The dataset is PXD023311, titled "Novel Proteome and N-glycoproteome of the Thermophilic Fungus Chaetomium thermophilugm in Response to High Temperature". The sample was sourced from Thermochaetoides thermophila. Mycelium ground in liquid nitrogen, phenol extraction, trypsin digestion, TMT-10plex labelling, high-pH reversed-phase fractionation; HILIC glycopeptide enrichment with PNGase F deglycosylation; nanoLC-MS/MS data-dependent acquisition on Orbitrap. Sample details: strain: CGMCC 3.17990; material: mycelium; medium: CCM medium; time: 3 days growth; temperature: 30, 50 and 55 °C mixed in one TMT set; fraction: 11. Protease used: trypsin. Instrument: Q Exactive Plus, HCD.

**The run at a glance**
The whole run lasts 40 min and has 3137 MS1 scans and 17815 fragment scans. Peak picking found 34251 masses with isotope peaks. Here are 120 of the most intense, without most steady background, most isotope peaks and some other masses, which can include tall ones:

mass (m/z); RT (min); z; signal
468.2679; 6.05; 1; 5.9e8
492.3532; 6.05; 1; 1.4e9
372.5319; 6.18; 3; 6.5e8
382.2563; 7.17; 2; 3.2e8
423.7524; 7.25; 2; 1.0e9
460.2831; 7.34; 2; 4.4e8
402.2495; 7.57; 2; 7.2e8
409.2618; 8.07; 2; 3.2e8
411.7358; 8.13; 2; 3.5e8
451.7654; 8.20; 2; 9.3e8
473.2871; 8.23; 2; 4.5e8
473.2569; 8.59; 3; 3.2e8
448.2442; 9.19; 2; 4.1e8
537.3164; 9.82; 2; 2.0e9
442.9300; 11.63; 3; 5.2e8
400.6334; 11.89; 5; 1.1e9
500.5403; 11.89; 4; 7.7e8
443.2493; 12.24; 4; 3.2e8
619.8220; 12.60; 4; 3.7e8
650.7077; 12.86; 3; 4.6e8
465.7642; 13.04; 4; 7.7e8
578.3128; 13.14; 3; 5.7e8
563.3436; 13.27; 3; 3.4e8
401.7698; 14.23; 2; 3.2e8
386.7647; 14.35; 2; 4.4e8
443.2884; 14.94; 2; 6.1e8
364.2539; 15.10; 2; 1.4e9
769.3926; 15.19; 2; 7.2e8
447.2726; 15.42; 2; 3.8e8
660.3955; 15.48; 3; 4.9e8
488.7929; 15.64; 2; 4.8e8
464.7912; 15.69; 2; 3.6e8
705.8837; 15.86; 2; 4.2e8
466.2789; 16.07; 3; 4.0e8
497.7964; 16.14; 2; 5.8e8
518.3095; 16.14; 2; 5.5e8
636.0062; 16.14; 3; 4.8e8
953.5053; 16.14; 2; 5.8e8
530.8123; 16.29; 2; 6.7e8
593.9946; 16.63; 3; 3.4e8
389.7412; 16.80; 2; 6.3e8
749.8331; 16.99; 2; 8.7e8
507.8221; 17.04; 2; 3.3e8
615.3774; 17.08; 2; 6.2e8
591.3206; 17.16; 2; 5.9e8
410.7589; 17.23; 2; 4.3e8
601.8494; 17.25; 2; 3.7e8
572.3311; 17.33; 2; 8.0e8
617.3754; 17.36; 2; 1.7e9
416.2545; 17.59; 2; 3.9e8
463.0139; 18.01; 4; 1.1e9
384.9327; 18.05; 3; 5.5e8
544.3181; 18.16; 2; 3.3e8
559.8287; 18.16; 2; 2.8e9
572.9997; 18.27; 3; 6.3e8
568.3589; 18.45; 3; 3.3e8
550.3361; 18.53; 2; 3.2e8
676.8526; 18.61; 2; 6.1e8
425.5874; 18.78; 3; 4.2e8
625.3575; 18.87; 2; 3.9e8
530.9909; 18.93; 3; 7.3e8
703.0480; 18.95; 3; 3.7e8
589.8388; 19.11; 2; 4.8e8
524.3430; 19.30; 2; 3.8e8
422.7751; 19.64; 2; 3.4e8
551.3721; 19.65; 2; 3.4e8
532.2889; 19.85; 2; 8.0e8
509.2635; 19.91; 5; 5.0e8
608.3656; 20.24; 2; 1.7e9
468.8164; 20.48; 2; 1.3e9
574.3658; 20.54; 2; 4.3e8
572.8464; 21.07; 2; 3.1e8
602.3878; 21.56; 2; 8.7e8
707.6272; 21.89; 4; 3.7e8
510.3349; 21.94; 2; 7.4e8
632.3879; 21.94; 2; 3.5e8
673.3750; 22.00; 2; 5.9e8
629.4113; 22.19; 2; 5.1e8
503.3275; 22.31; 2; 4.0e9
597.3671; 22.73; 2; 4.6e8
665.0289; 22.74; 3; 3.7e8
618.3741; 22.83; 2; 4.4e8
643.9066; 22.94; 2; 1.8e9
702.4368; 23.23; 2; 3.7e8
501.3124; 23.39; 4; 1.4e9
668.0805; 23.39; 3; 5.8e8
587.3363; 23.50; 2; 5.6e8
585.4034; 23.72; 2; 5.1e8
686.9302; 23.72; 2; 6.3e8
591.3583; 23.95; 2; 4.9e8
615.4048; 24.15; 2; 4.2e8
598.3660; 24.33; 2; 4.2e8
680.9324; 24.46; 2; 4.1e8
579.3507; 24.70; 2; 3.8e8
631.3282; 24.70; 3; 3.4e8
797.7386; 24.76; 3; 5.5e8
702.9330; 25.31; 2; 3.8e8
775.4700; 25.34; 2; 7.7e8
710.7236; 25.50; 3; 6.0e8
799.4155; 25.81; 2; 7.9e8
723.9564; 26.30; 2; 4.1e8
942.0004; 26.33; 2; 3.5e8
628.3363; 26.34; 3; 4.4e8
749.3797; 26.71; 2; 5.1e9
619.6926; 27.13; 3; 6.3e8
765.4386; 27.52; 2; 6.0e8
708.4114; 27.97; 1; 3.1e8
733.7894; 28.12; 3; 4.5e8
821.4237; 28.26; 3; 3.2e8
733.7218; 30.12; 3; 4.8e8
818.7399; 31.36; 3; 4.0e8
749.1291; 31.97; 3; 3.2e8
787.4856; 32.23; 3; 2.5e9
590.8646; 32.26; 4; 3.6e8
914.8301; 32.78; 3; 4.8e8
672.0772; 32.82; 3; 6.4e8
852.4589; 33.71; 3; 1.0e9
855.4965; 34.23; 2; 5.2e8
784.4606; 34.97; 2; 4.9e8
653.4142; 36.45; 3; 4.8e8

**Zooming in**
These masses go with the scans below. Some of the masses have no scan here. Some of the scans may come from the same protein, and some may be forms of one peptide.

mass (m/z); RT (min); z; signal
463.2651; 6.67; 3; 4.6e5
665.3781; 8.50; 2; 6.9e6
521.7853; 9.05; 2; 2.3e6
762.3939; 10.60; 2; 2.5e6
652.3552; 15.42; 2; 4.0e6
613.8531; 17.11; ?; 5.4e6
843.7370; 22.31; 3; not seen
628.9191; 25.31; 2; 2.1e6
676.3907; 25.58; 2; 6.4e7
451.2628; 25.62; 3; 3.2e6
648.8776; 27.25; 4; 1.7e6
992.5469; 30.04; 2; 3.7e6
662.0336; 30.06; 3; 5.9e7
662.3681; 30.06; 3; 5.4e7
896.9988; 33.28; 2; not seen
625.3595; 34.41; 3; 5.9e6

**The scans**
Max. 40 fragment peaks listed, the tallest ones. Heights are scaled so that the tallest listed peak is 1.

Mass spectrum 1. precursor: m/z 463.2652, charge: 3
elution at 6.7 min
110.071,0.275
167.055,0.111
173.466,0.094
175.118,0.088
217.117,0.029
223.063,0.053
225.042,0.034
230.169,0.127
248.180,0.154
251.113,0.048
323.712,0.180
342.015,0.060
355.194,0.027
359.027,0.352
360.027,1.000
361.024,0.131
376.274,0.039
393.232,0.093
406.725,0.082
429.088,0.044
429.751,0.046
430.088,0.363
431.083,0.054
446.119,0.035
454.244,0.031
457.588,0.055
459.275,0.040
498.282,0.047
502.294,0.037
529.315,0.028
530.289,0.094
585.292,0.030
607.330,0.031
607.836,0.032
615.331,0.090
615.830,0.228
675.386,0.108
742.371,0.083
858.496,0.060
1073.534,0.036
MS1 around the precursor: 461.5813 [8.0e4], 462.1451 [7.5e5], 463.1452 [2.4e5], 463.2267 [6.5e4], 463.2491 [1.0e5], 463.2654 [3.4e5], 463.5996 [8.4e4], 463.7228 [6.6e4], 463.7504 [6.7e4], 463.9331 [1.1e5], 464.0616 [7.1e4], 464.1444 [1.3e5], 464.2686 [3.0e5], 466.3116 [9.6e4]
Best candidate: (tmt)-YHPDK(tmt)NR [0.95]
Assignments: 110.071 imm H; 175.118 y1+; 230.169 intact tag; 323.712 y3++; 393.232 b1+; 429.751 y5++; 457.588 precursor-NH3+++; 498.282 y6++; 502.294 a2+; 530.289 b2+; 742.371 b4+; 858.496 y5+

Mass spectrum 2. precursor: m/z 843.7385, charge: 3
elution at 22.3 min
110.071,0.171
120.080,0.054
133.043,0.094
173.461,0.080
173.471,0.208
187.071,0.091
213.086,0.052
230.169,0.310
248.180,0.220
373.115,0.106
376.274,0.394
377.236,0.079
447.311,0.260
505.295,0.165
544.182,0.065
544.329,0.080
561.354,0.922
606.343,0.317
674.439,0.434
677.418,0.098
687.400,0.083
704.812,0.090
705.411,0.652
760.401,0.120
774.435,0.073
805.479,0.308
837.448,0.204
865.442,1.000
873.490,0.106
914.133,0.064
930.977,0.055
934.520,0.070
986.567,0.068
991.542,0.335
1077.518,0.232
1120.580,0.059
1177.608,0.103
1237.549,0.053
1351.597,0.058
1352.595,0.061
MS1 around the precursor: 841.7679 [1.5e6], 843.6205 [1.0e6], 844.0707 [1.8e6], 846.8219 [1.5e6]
Best candidate: (tmt)-FQTVC(cam)PDC(cam)NGEGEMINAK(tmt) via the M+1 peak [0.99]
Assignments: 120.080 imm F; 133.043 imm C(cam); 187.071 internal GE; 213.086 internal PD; 230.169 intact tag; 373.115 internal C(cam)PD; 376.274 y1+; 377.236 b1+; 447.311 y2+; 505.295 b2+; 544.182 internal PDC(cam)NG; 544.329 y3-NH3+; 561.354 y3+; 606.343 b3+; 674.439 y4+; 677.418 a4+; 687.400 b4-H2O+; 705.411 b4+; 805.479 y5+; 837.448 a5+; 865.442 b5+; 934.520 y6+; 991.542 y7+; 1077.518 b7+; 1120.580 y8+; 1177.608 y9+; 1237.549 b8+; 1351.597 b9+; 1352.595 b9+ isotope

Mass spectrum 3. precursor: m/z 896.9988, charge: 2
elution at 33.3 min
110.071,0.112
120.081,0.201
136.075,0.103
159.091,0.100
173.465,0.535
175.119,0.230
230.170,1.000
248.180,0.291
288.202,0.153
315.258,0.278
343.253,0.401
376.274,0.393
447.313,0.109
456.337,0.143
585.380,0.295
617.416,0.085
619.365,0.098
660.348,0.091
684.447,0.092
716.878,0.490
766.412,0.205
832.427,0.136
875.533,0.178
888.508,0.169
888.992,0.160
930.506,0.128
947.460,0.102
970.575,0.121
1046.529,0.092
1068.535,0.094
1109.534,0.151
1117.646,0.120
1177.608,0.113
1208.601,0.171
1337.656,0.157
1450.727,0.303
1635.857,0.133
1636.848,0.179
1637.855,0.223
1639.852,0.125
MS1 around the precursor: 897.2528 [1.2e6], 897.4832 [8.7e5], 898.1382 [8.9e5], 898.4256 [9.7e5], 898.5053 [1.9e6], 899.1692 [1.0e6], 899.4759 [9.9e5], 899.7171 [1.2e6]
Best candidate: (tmt)-ILEVNTAFMQELR [0.90]
Assignments: 120.081 imm F; 175.119 y1+; 230.170 intact tag; 288.202 y2+; 315.258 a1+; 343.253 b1+; 456.337 b2+; 585.380 b3+; 684.447 b4+; 970.575 b7+; 1109.534 y9+; 1117.646 b8+; 1208.601 y10+; 1337.656 y11+; 1450.727 y12+

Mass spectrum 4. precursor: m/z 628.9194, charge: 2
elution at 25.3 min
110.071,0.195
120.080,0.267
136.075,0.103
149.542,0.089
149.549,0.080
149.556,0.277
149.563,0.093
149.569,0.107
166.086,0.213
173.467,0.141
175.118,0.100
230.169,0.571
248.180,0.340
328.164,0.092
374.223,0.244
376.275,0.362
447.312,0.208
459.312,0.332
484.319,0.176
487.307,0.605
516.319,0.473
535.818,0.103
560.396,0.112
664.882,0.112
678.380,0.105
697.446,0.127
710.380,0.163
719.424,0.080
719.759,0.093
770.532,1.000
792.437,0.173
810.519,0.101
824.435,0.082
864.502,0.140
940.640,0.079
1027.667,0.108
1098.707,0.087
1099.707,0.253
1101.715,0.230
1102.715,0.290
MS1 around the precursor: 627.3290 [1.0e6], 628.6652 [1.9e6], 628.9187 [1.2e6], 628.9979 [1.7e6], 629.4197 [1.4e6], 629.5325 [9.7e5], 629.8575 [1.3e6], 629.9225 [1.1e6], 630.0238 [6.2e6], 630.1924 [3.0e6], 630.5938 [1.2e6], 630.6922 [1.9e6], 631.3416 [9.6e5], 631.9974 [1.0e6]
Best candidate: (tmt)-SGIPLLAK(tmt) [0.99]
Assignments: 230.169 intact tag; 374.223 b2+; 376.275 y1+; 447.312 y2+; 459.312 a3+; 487.307 b3+; 560.396 y3+; 697.446 b5+; 770.532 y5+; 810.519 b6+; 940.640 y7+

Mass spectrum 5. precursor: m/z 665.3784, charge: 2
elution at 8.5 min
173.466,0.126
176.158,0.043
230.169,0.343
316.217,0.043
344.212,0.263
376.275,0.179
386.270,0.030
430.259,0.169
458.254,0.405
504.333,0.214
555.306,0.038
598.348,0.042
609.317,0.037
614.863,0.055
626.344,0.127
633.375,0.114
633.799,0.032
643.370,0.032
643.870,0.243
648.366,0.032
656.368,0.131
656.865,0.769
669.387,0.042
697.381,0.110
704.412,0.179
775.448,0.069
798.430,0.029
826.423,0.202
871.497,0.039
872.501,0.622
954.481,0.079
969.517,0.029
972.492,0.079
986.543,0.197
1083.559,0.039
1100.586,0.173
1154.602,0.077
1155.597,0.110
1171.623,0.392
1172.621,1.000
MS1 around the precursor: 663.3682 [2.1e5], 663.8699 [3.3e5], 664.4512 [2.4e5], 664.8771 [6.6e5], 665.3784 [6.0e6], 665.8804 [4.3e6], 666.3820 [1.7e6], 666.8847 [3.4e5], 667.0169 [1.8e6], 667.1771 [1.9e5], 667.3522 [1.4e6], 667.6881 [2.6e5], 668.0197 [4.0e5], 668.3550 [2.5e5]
Best candidate: (tmt)-NNPAAEQK(tmt) [0.99]
Assignments: 230.169 intact tag; 316.217 a1+; 344.212 b1+; 376.275 y1+; 430.259 a2+; 458.254 b2+; 504.333 y2+; 555.306 b3+; 598.348 a4+; 609.317 b4-NH3+; 626.344 b4+; 633.375 y3+; 656.368 precursor-H2O++; 656.865 precursor-NH3++; 669.387 a5+; 697.381 b5+; 704.412 y4+; 775.448 y5+; 798.430 a6+; 826.423 b6+; 872.501 y6+; 954.481 b7+; 969.517 y7-NH3+; 986.543 y7+

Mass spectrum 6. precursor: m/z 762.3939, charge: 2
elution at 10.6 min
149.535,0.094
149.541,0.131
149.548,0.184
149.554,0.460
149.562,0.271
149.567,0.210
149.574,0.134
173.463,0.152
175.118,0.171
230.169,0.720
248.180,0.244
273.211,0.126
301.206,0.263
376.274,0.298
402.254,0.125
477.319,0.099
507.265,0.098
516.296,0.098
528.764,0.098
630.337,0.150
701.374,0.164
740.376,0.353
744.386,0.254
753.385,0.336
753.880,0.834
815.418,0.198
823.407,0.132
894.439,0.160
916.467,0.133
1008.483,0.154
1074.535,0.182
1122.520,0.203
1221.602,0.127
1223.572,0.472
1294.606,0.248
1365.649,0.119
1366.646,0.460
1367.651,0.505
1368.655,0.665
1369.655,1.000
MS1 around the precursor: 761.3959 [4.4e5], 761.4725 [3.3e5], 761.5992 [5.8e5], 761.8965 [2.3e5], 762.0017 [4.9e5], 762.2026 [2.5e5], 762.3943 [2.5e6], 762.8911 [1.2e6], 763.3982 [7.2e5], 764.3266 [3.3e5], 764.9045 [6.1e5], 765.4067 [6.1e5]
Best candidate: (tmt)-ATNNANTTGFAGR [0.99]
Assignments: 175.118 y1+; 230.169 intact tag; 273.211 a1+; 301.206 b1+; 402.254 b2+; 507.265 y5+; 516.296 b3+; 630.337 b4+; 701.374 b5+; 753.385 precursor-H2O++; 753.880 precursor-NH3++; 815.418 b6+; 823.407 y8+; 894.439 y9+; 916.467 b7+; 1008.483 y10+; 1074.535 b9+; 1122.520 y11+; 1221.602 b10+; 1223.572 y12+

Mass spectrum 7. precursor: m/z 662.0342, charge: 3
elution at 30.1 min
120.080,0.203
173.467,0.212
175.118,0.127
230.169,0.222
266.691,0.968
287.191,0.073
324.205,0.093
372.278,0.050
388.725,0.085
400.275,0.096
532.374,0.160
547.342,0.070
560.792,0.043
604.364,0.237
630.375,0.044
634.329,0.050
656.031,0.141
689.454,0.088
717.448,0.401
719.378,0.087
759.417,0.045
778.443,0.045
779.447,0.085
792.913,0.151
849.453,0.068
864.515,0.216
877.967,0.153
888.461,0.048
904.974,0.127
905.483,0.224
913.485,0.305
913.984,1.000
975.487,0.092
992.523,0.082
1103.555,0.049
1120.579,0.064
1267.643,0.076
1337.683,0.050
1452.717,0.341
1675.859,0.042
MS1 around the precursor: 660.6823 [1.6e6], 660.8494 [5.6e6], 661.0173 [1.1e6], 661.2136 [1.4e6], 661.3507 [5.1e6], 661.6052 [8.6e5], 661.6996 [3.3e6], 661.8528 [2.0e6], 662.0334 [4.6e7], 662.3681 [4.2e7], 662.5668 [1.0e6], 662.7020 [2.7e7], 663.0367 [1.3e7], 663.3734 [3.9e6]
Best candidate: (tmt)-GLFGLFQSEEDK(tmt)R [0.99]
Assignments: 120.080 imm F; 175.118 y1+; 230.169 intact tag; 266.691 y2++; 287.191 b1+; 324.205 y3++; 372.278 a2+; 388.725 y4++; 400.275 b2+; 532.374 y2+; 547.342 b3+; 560.792 y7++; 604.364 b4+; 630.375 y3-NH3+; 634.329 y8++; 656.031 precursor-H2O+++; 689.454 a5+; 717.448 b5+; 719.378 y10++; 759.417 y4-NH3+; 792.913 y11++; 849.453 y12++; 864.515 b6+; 888.461 y5-NH3+; 905.483 y5+; 975.487 y6-NH3+; 992.523 y6+; 1103.555 y7-NH3+; 1120.579 y7+; 1267.643 y8+; 1337.683 b10+; 1452.717 b11+

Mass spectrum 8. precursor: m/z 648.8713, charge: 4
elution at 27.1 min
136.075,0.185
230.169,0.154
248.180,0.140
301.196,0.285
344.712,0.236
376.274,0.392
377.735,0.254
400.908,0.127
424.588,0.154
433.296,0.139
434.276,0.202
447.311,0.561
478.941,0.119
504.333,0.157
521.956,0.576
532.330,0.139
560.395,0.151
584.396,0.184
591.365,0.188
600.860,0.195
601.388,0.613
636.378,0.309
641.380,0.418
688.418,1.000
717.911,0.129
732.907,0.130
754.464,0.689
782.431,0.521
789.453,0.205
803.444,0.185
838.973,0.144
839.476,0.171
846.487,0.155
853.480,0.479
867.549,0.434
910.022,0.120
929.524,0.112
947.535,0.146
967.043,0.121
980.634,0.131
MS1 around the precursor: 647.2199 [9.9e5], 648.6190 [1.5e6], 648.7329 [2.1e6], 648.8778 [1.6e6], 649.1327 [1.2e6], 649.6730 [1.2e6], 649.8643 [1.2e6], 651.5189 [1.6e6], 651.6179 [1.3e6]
Best candidate: (tmt)-FK(tmt)ELSHAYEILSDPQK(tmt) [0.98]
Assignments: 136.075 imm Y; 230.169 intact tag; 301.196 y3++; 376.274 y1+; 400.908 b6+++; 424.588 b7+++; 478.941 b8+++; 504.333 y2+; 521.956 b9+++; 532.330 b5++; 600.860 b6++; 601.388 y3+; 636.378 b7++; 717.911 b8++; 782.431 b9++; 803.444 y5+; 838.973 b10++; 839.476 b10++ isotope

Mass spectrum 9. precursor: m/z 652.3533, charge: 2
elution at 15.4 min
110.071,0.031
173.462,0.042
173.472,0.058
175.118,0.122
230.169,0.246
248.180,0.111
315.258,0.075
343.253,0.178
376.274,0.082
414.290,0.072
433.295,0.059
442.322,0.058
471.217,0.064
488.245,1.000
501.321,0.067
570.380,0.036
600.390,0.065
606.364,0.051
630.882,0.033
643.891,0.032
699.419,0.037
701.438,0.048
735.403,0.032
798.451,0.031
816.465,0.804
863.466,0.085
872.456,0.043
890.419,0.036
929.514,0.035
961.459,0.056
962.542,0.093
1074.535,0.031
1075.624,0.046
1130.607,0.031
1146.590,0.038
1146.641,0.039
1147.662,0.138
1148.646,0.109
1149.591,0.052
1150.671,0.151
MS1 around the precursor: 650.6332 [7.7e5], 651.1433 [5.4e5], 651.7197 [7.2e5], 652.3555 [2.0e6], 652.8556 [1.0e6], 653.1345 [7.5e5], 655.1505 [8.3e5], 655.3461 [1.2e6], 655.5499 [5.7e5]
Best candidate: (tmt)-LASVTDPSER [0.99]
Assignments: 175.118 y1+; 230.169 intact tag; 315.258 a1+; 343.253 b1+; 414.290 b2+; 471.217 y4-NH3+; 488.245 y4+; 501.321 b3+; 600.390 b4+; 701.438 b5+; 798.451 b6-H2O+; 816.465 b6+; 890.419 y8+; 961.459 y9+
Likely co-fragmented peptide: (tmt)-LVQETEK(tmt) [z=2] - 376.274 y1+; 442.322 b2+; 570.380 b3+; 606.364 y3+; 699.419 b4+; 735.403 y4+; 863.466 y5+; 929.514 b6+

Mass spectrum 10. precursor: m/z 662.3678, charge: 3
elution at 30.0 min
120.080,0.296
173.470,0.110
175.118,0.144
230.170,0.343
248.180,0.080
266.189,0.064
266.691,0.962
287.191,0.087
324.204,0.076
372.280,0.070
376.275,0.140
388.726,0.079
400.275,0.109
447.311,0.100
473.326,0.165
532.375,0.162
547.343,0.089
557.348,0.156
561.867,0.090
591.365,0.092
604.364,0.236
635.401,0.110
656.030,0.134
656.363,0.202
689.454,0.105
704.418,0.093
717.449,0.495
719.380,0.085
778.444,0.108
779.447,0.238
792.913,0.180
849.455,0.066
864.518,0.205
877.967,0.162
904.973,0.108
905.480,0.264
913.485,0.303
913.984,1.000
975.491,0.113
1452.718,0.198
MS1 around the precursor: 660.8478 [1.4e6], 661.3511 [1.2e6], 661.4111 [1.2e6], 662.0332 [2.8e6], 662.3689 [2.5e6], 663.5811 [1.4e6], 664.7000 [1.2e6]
Best candidate: (tmt)-GLFGLFQSEEDK(tmt)R via the M+1 peak [0.99]
Assignments: 120.080 imm F; 175.118 y1+; 230.170 intact tag; 266.691 y2++; 287.191 b1+; 324.204 y3++; 372.280 a2+; 388.726 y4++; 400.275 b2+; 532.375 y2+; 547.343 b3+; 604.364 b4+; 656.030 precursor-H2O+++; 656.363 precursor-NH3+++; 689.454 a5+; 717.449 b5+; 719.380 y10++; 792.913 y11++; 849.455 y12++; 864.518 b6+; 905.480 y5+; 975.491 y6-NH3+; 1452.718 b11+

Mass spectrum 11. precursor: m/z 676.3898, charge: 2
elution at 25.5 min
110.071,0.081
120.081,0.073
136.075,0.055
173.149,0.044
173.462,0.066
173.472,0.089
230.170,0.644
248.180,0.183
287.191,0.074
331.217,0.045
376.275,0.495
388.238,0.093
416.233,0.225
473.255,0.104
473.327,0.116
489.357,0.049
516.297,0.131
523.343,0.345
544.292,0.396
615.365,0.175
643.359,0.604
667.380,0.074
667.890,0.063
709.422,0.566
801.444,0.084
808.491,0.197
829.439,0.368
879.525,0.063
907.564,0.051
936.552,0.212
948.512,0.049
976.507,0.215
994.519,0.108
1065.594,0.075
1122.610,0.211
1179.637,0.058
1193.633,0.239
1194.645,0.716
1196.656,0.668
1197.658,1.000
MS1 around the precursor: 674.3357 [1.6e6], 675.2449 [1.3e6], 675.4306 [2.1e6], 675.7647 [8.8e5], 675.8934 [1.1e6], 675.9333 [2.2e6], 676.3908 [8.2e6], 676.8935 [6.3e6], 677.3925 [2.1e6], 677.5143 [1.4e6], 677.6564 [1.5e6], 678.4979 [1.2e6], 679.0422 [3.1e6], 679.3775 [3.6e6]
Best candidate: (tmt)-GEGAVWFK(tmt) [0.99]
Assignments: 120.081 imm F; 230.170 intact tag; 287.191 b1+; 376.275 y1+; 388.238 a2+; 416.233 b2+; 473.255 b3+; 516.297 a4+; 523.343 y2+; 544.292 b4+; 615.365 a5+; 643.359 b5+; 667.380 precursor-H2O++; 709.422 y3+; 801.444 a6+; 808.491 y4+; 829.439 b6+; 879.525 y5+; 936.552 y6+; 948.512 a7+; 976.507 b7+; 1065.594 y7+

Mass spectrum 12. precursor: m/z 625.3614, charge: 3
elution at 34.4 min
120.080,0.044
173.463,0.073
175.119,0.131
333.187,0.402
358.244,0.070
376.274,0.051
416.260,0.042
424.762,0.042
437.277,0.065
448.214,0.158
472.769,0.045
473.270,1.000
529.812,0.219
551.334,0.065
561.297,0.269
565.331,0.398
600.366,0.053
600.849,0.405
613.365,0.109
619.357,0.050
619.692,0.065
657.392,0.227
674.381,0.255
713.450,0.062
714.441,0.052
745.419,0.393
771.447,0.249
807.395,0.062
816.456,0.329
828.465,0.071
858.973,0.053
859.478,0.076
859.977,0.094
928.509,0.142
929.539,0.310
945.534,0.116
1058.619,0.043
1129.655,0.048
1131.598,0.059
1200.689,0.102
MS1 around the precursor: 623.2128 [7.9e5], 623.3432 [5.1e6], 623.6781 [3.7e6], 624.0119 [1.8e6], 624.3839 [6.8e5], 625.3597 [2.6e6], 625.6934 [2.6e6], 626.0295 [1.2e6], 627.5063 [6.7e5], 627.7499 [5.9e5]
Best candidate: (tmt)-RPFLSDLAALIDSAR [0.99]
Assignments: 120.080 imm F; 175.119 y1+; 333.187 y3+; 448.214 y4+; 473.270 b6++; 529.812 b7++; 561.297 y5+; 565.331 b8++; 600.849 b9++; 613.365 b3-NH3+; 619.357 precursor-H2O+++; 619.692 precursor-H2O+++ isotope; 657.392 b10++; 674.381 y6+; 745.419 y7+; 771.447 b12++; 816.456 y8+; 928.509 b6-NH3+; 929.539 y9+; 945.534 b6+; 1058.619 b7+; 1129.655 b8+; 1131.598 y11+; 1200.689 b9+

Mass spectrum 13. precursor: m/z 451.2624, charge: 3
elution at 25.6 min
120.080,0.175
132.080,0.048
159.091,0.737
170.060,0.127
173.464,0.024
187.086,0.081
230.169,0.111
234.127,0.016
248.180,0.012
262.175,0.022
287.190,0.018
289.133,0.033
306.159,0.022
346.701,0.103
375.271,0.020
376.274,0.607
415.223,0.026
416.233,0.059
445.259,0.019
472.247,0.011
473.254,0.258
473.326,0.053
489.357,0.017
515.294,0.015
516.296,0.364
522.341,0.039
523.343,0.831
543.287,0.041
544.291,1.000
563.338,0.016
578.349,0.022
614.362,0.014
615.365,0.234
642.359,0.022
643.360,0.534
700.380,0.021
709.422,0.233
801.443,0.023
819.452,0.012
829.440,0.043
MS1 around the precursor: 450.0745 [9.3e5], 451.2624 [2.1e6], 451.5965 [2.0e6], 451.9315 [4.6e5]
The same neutral mass as scan 11, at another charge and at about the same time. Shared peaks include scan 11's b2+, b3+, b4+, b5+, b6+, y1+, y2+ and y3+.
Best candidate: (tmt)-GEGAVWFK(tmt) [0.99]
Assignments: 120.080 imm F; 159.091 imm W; 230.169 intact tag; 262.175 y2++; 287.190 b1+; 346.701 y3-NH3++; 376.274 y1+; 416.233 b2+; 445.259 precursor-H2O+++; 473.254 b3+; 516.296 a4+; 523.343 y2+; 544.291 b4+; 615.365 a5+; 643.360 b5+; 709.422 y3+; 801.443 a6+; 829.440 b6+

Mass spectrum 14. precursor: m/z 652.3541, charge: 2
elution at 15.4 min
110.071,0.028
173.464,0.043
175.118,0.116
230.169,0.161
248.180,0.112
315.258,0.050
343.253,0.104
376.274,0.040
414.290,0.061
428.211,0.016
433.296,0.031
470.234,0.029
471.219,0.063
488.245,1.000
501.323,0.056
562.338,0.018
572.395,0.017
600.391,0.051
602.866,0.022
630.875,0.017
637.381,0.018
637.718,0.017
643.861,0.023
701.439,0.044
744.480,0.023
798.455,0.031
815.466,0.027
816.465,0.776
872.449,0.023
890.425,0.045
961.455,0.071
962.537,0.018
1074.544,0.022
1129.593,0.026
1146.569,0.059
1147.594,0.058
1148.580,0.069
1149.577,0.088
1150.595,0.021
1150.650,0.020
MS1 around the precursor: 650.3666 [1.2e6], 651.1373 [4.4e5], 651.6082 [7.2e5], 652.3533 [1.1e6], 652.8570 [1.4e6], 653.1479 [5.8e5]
Same precursor as scan 9 and at about the same time. The peaks in common include that scan's b3+, b4+, b5+, b6+, y1+, y4+, y8+ and y9+.
Best candidate: (tmt)-LASVTDPSER [0.99]
Assignments: 175.118 y1+; 230.169 intact tag; 315.258 a1+; 343.253 b1+; 414.290 b2+; 470.234 y4-H2O+; 471.219 y4-NH3+; 488.245 y4+; 501.323 b3+; 572.395 a4+; 600.391 b4+; 701.439 b5+; 798.455 b6-H2O+; 816.465 b6+; 890.425 y8+; 961.455 y9+; 1129.593 b9+

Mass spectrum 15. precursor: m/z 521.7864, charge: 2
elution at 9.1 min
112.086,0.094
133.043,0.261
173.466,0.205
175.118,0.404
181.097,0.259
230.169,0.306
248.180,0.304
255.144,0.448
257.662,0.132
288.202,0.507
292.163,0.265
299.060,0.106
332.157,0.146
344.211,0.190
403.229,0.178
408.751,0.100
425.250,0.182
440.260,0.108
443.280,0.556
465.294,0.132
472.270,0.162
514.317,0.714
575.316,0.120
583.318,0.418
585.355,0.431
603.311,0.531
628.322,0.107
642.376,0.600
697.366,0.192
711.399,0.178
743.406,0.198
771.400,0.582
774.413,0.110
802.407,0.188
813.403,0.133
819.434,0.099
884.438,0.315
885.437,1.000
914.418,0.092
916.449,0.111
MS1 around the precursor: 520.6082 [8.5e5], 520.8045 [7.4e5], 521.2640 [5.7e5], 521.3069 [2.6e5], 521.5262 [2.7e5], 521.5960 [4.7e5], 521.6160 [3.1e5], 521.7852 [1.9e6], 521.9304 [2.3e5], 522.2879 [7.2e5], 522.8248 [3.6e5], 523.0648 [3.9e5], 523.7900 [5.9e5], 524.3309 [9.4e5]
Best candidate: (tmt)-GQGMPAPR [0.99]
Assignments: 112.086 imm R-NH3; 175.118 y1+; 230.169 intact tag; 255.144 y2-NH3+; 440.260 y4+; 472.270 b3+; 575.316 a4+; 603.311 b4+; 628.322 y6+; 743.406 a6+; 771.400 b6+

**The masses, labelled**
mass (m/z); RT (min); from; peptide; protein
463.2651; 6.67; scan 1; (tmt)-YHPDK(tmt)NR; Mitochondrial protein import protein mas5-like protein (G0SGQ5)
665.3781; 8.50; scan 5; (tmt)-NNPAAEQK(tmt); Mitochondrial protein import protein mas5-like protein (G0SGQ5)
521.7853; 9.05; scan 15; (tmt)-GQGMPAPR; Mitochondrial protein import protein mas5-like protein (G0SGQ5)
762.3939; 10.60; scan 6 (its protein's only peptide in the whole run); (tmt)-ATNNANTTGFAGR; Putative SAC3 family protein (G0SGL4) (rests on one peptide)
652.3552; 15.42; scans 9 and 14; (tmt)-LASVTDPSER; Uncharacterized protein (G0S132)
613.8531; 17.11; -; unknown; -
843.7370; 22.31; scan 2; (tmt)-FQTVC(cam)PDC(cam)NGEGEMINAK(tmt) via the M+1 peak; Mitochondrial protein import protein mas5-like protein (G0SGQ5)
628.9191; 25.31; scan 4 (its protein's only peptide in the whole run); (tmt)-SGIPLLAK(tmt); FAR-17a/AIG1-like protein (G0SF44) (rests on one peptide)
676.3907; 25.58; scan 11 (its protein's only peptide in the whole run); (tmt)-GEGAVWFK(tmt); lytic cellulose monooxygenase (C4-dehydrogenating) (G0RYQ6) (rests on one peptide)
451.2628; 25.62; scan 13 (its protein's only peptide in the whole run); (tmt)-GEGAVWFK(tmt); lytic cellulose monooxygenase (C4-dehydrogenating) (G0RYQ6) (rests on one peptide)
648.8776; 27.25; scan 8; (tmt)-FK(tmt)ELSHAYEILSDPQK(tmt); Mitochondrial protein import protein mas5-like protein (G0SGQ5)
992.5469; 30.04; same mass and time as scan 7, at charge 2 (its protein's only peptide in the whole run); (tmt)-GLFGLFQSEEDK(tmt)R; Oxidoreductase-like protein (G0S2C0) (rests on one peptide)
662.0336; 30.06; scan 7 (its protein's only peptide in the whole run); (tmt)-GLFGLFQSEEDK(tmt)R; Oxidoreductase-like protein (G0S2C0) (rests on one peptide)
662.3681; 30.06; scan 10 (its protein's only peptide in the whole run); (tmt)-GLFGLFQSEEDK(tmt)R via the M+1 peak; Oxidoreductase-like protein (G0S2C0) (rests on one peptide)
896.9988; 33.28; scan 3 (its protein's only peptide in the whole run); (tmt)-ILEVNTAFMQELR; Putative rho guanyl-nucleotide exchange factor (G0S7M6) (rests on one peptide)
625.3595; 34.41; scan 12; (tmt)-RPFLSDLAALIDSAR; Uncharacterized protein (G0S132)

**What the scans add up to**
- Scans 1, 2, 5, 8 and 15: 5 peptides of Mitochondrial protein import protein mas5-like protein (CTHT_0067190, G0SGQ5, Chaetomium thermophilum). These scans cover residues 33-63, 189-206 and 321-328 of its 415 residues.
- Scans 9, 12 and 14: 2 peptides of Uncharacterized protein (CTHT_0012170, G0S132, Chaetomium thermophilum). These scans cover residues 107-121 and 225-234 of its 521 residues.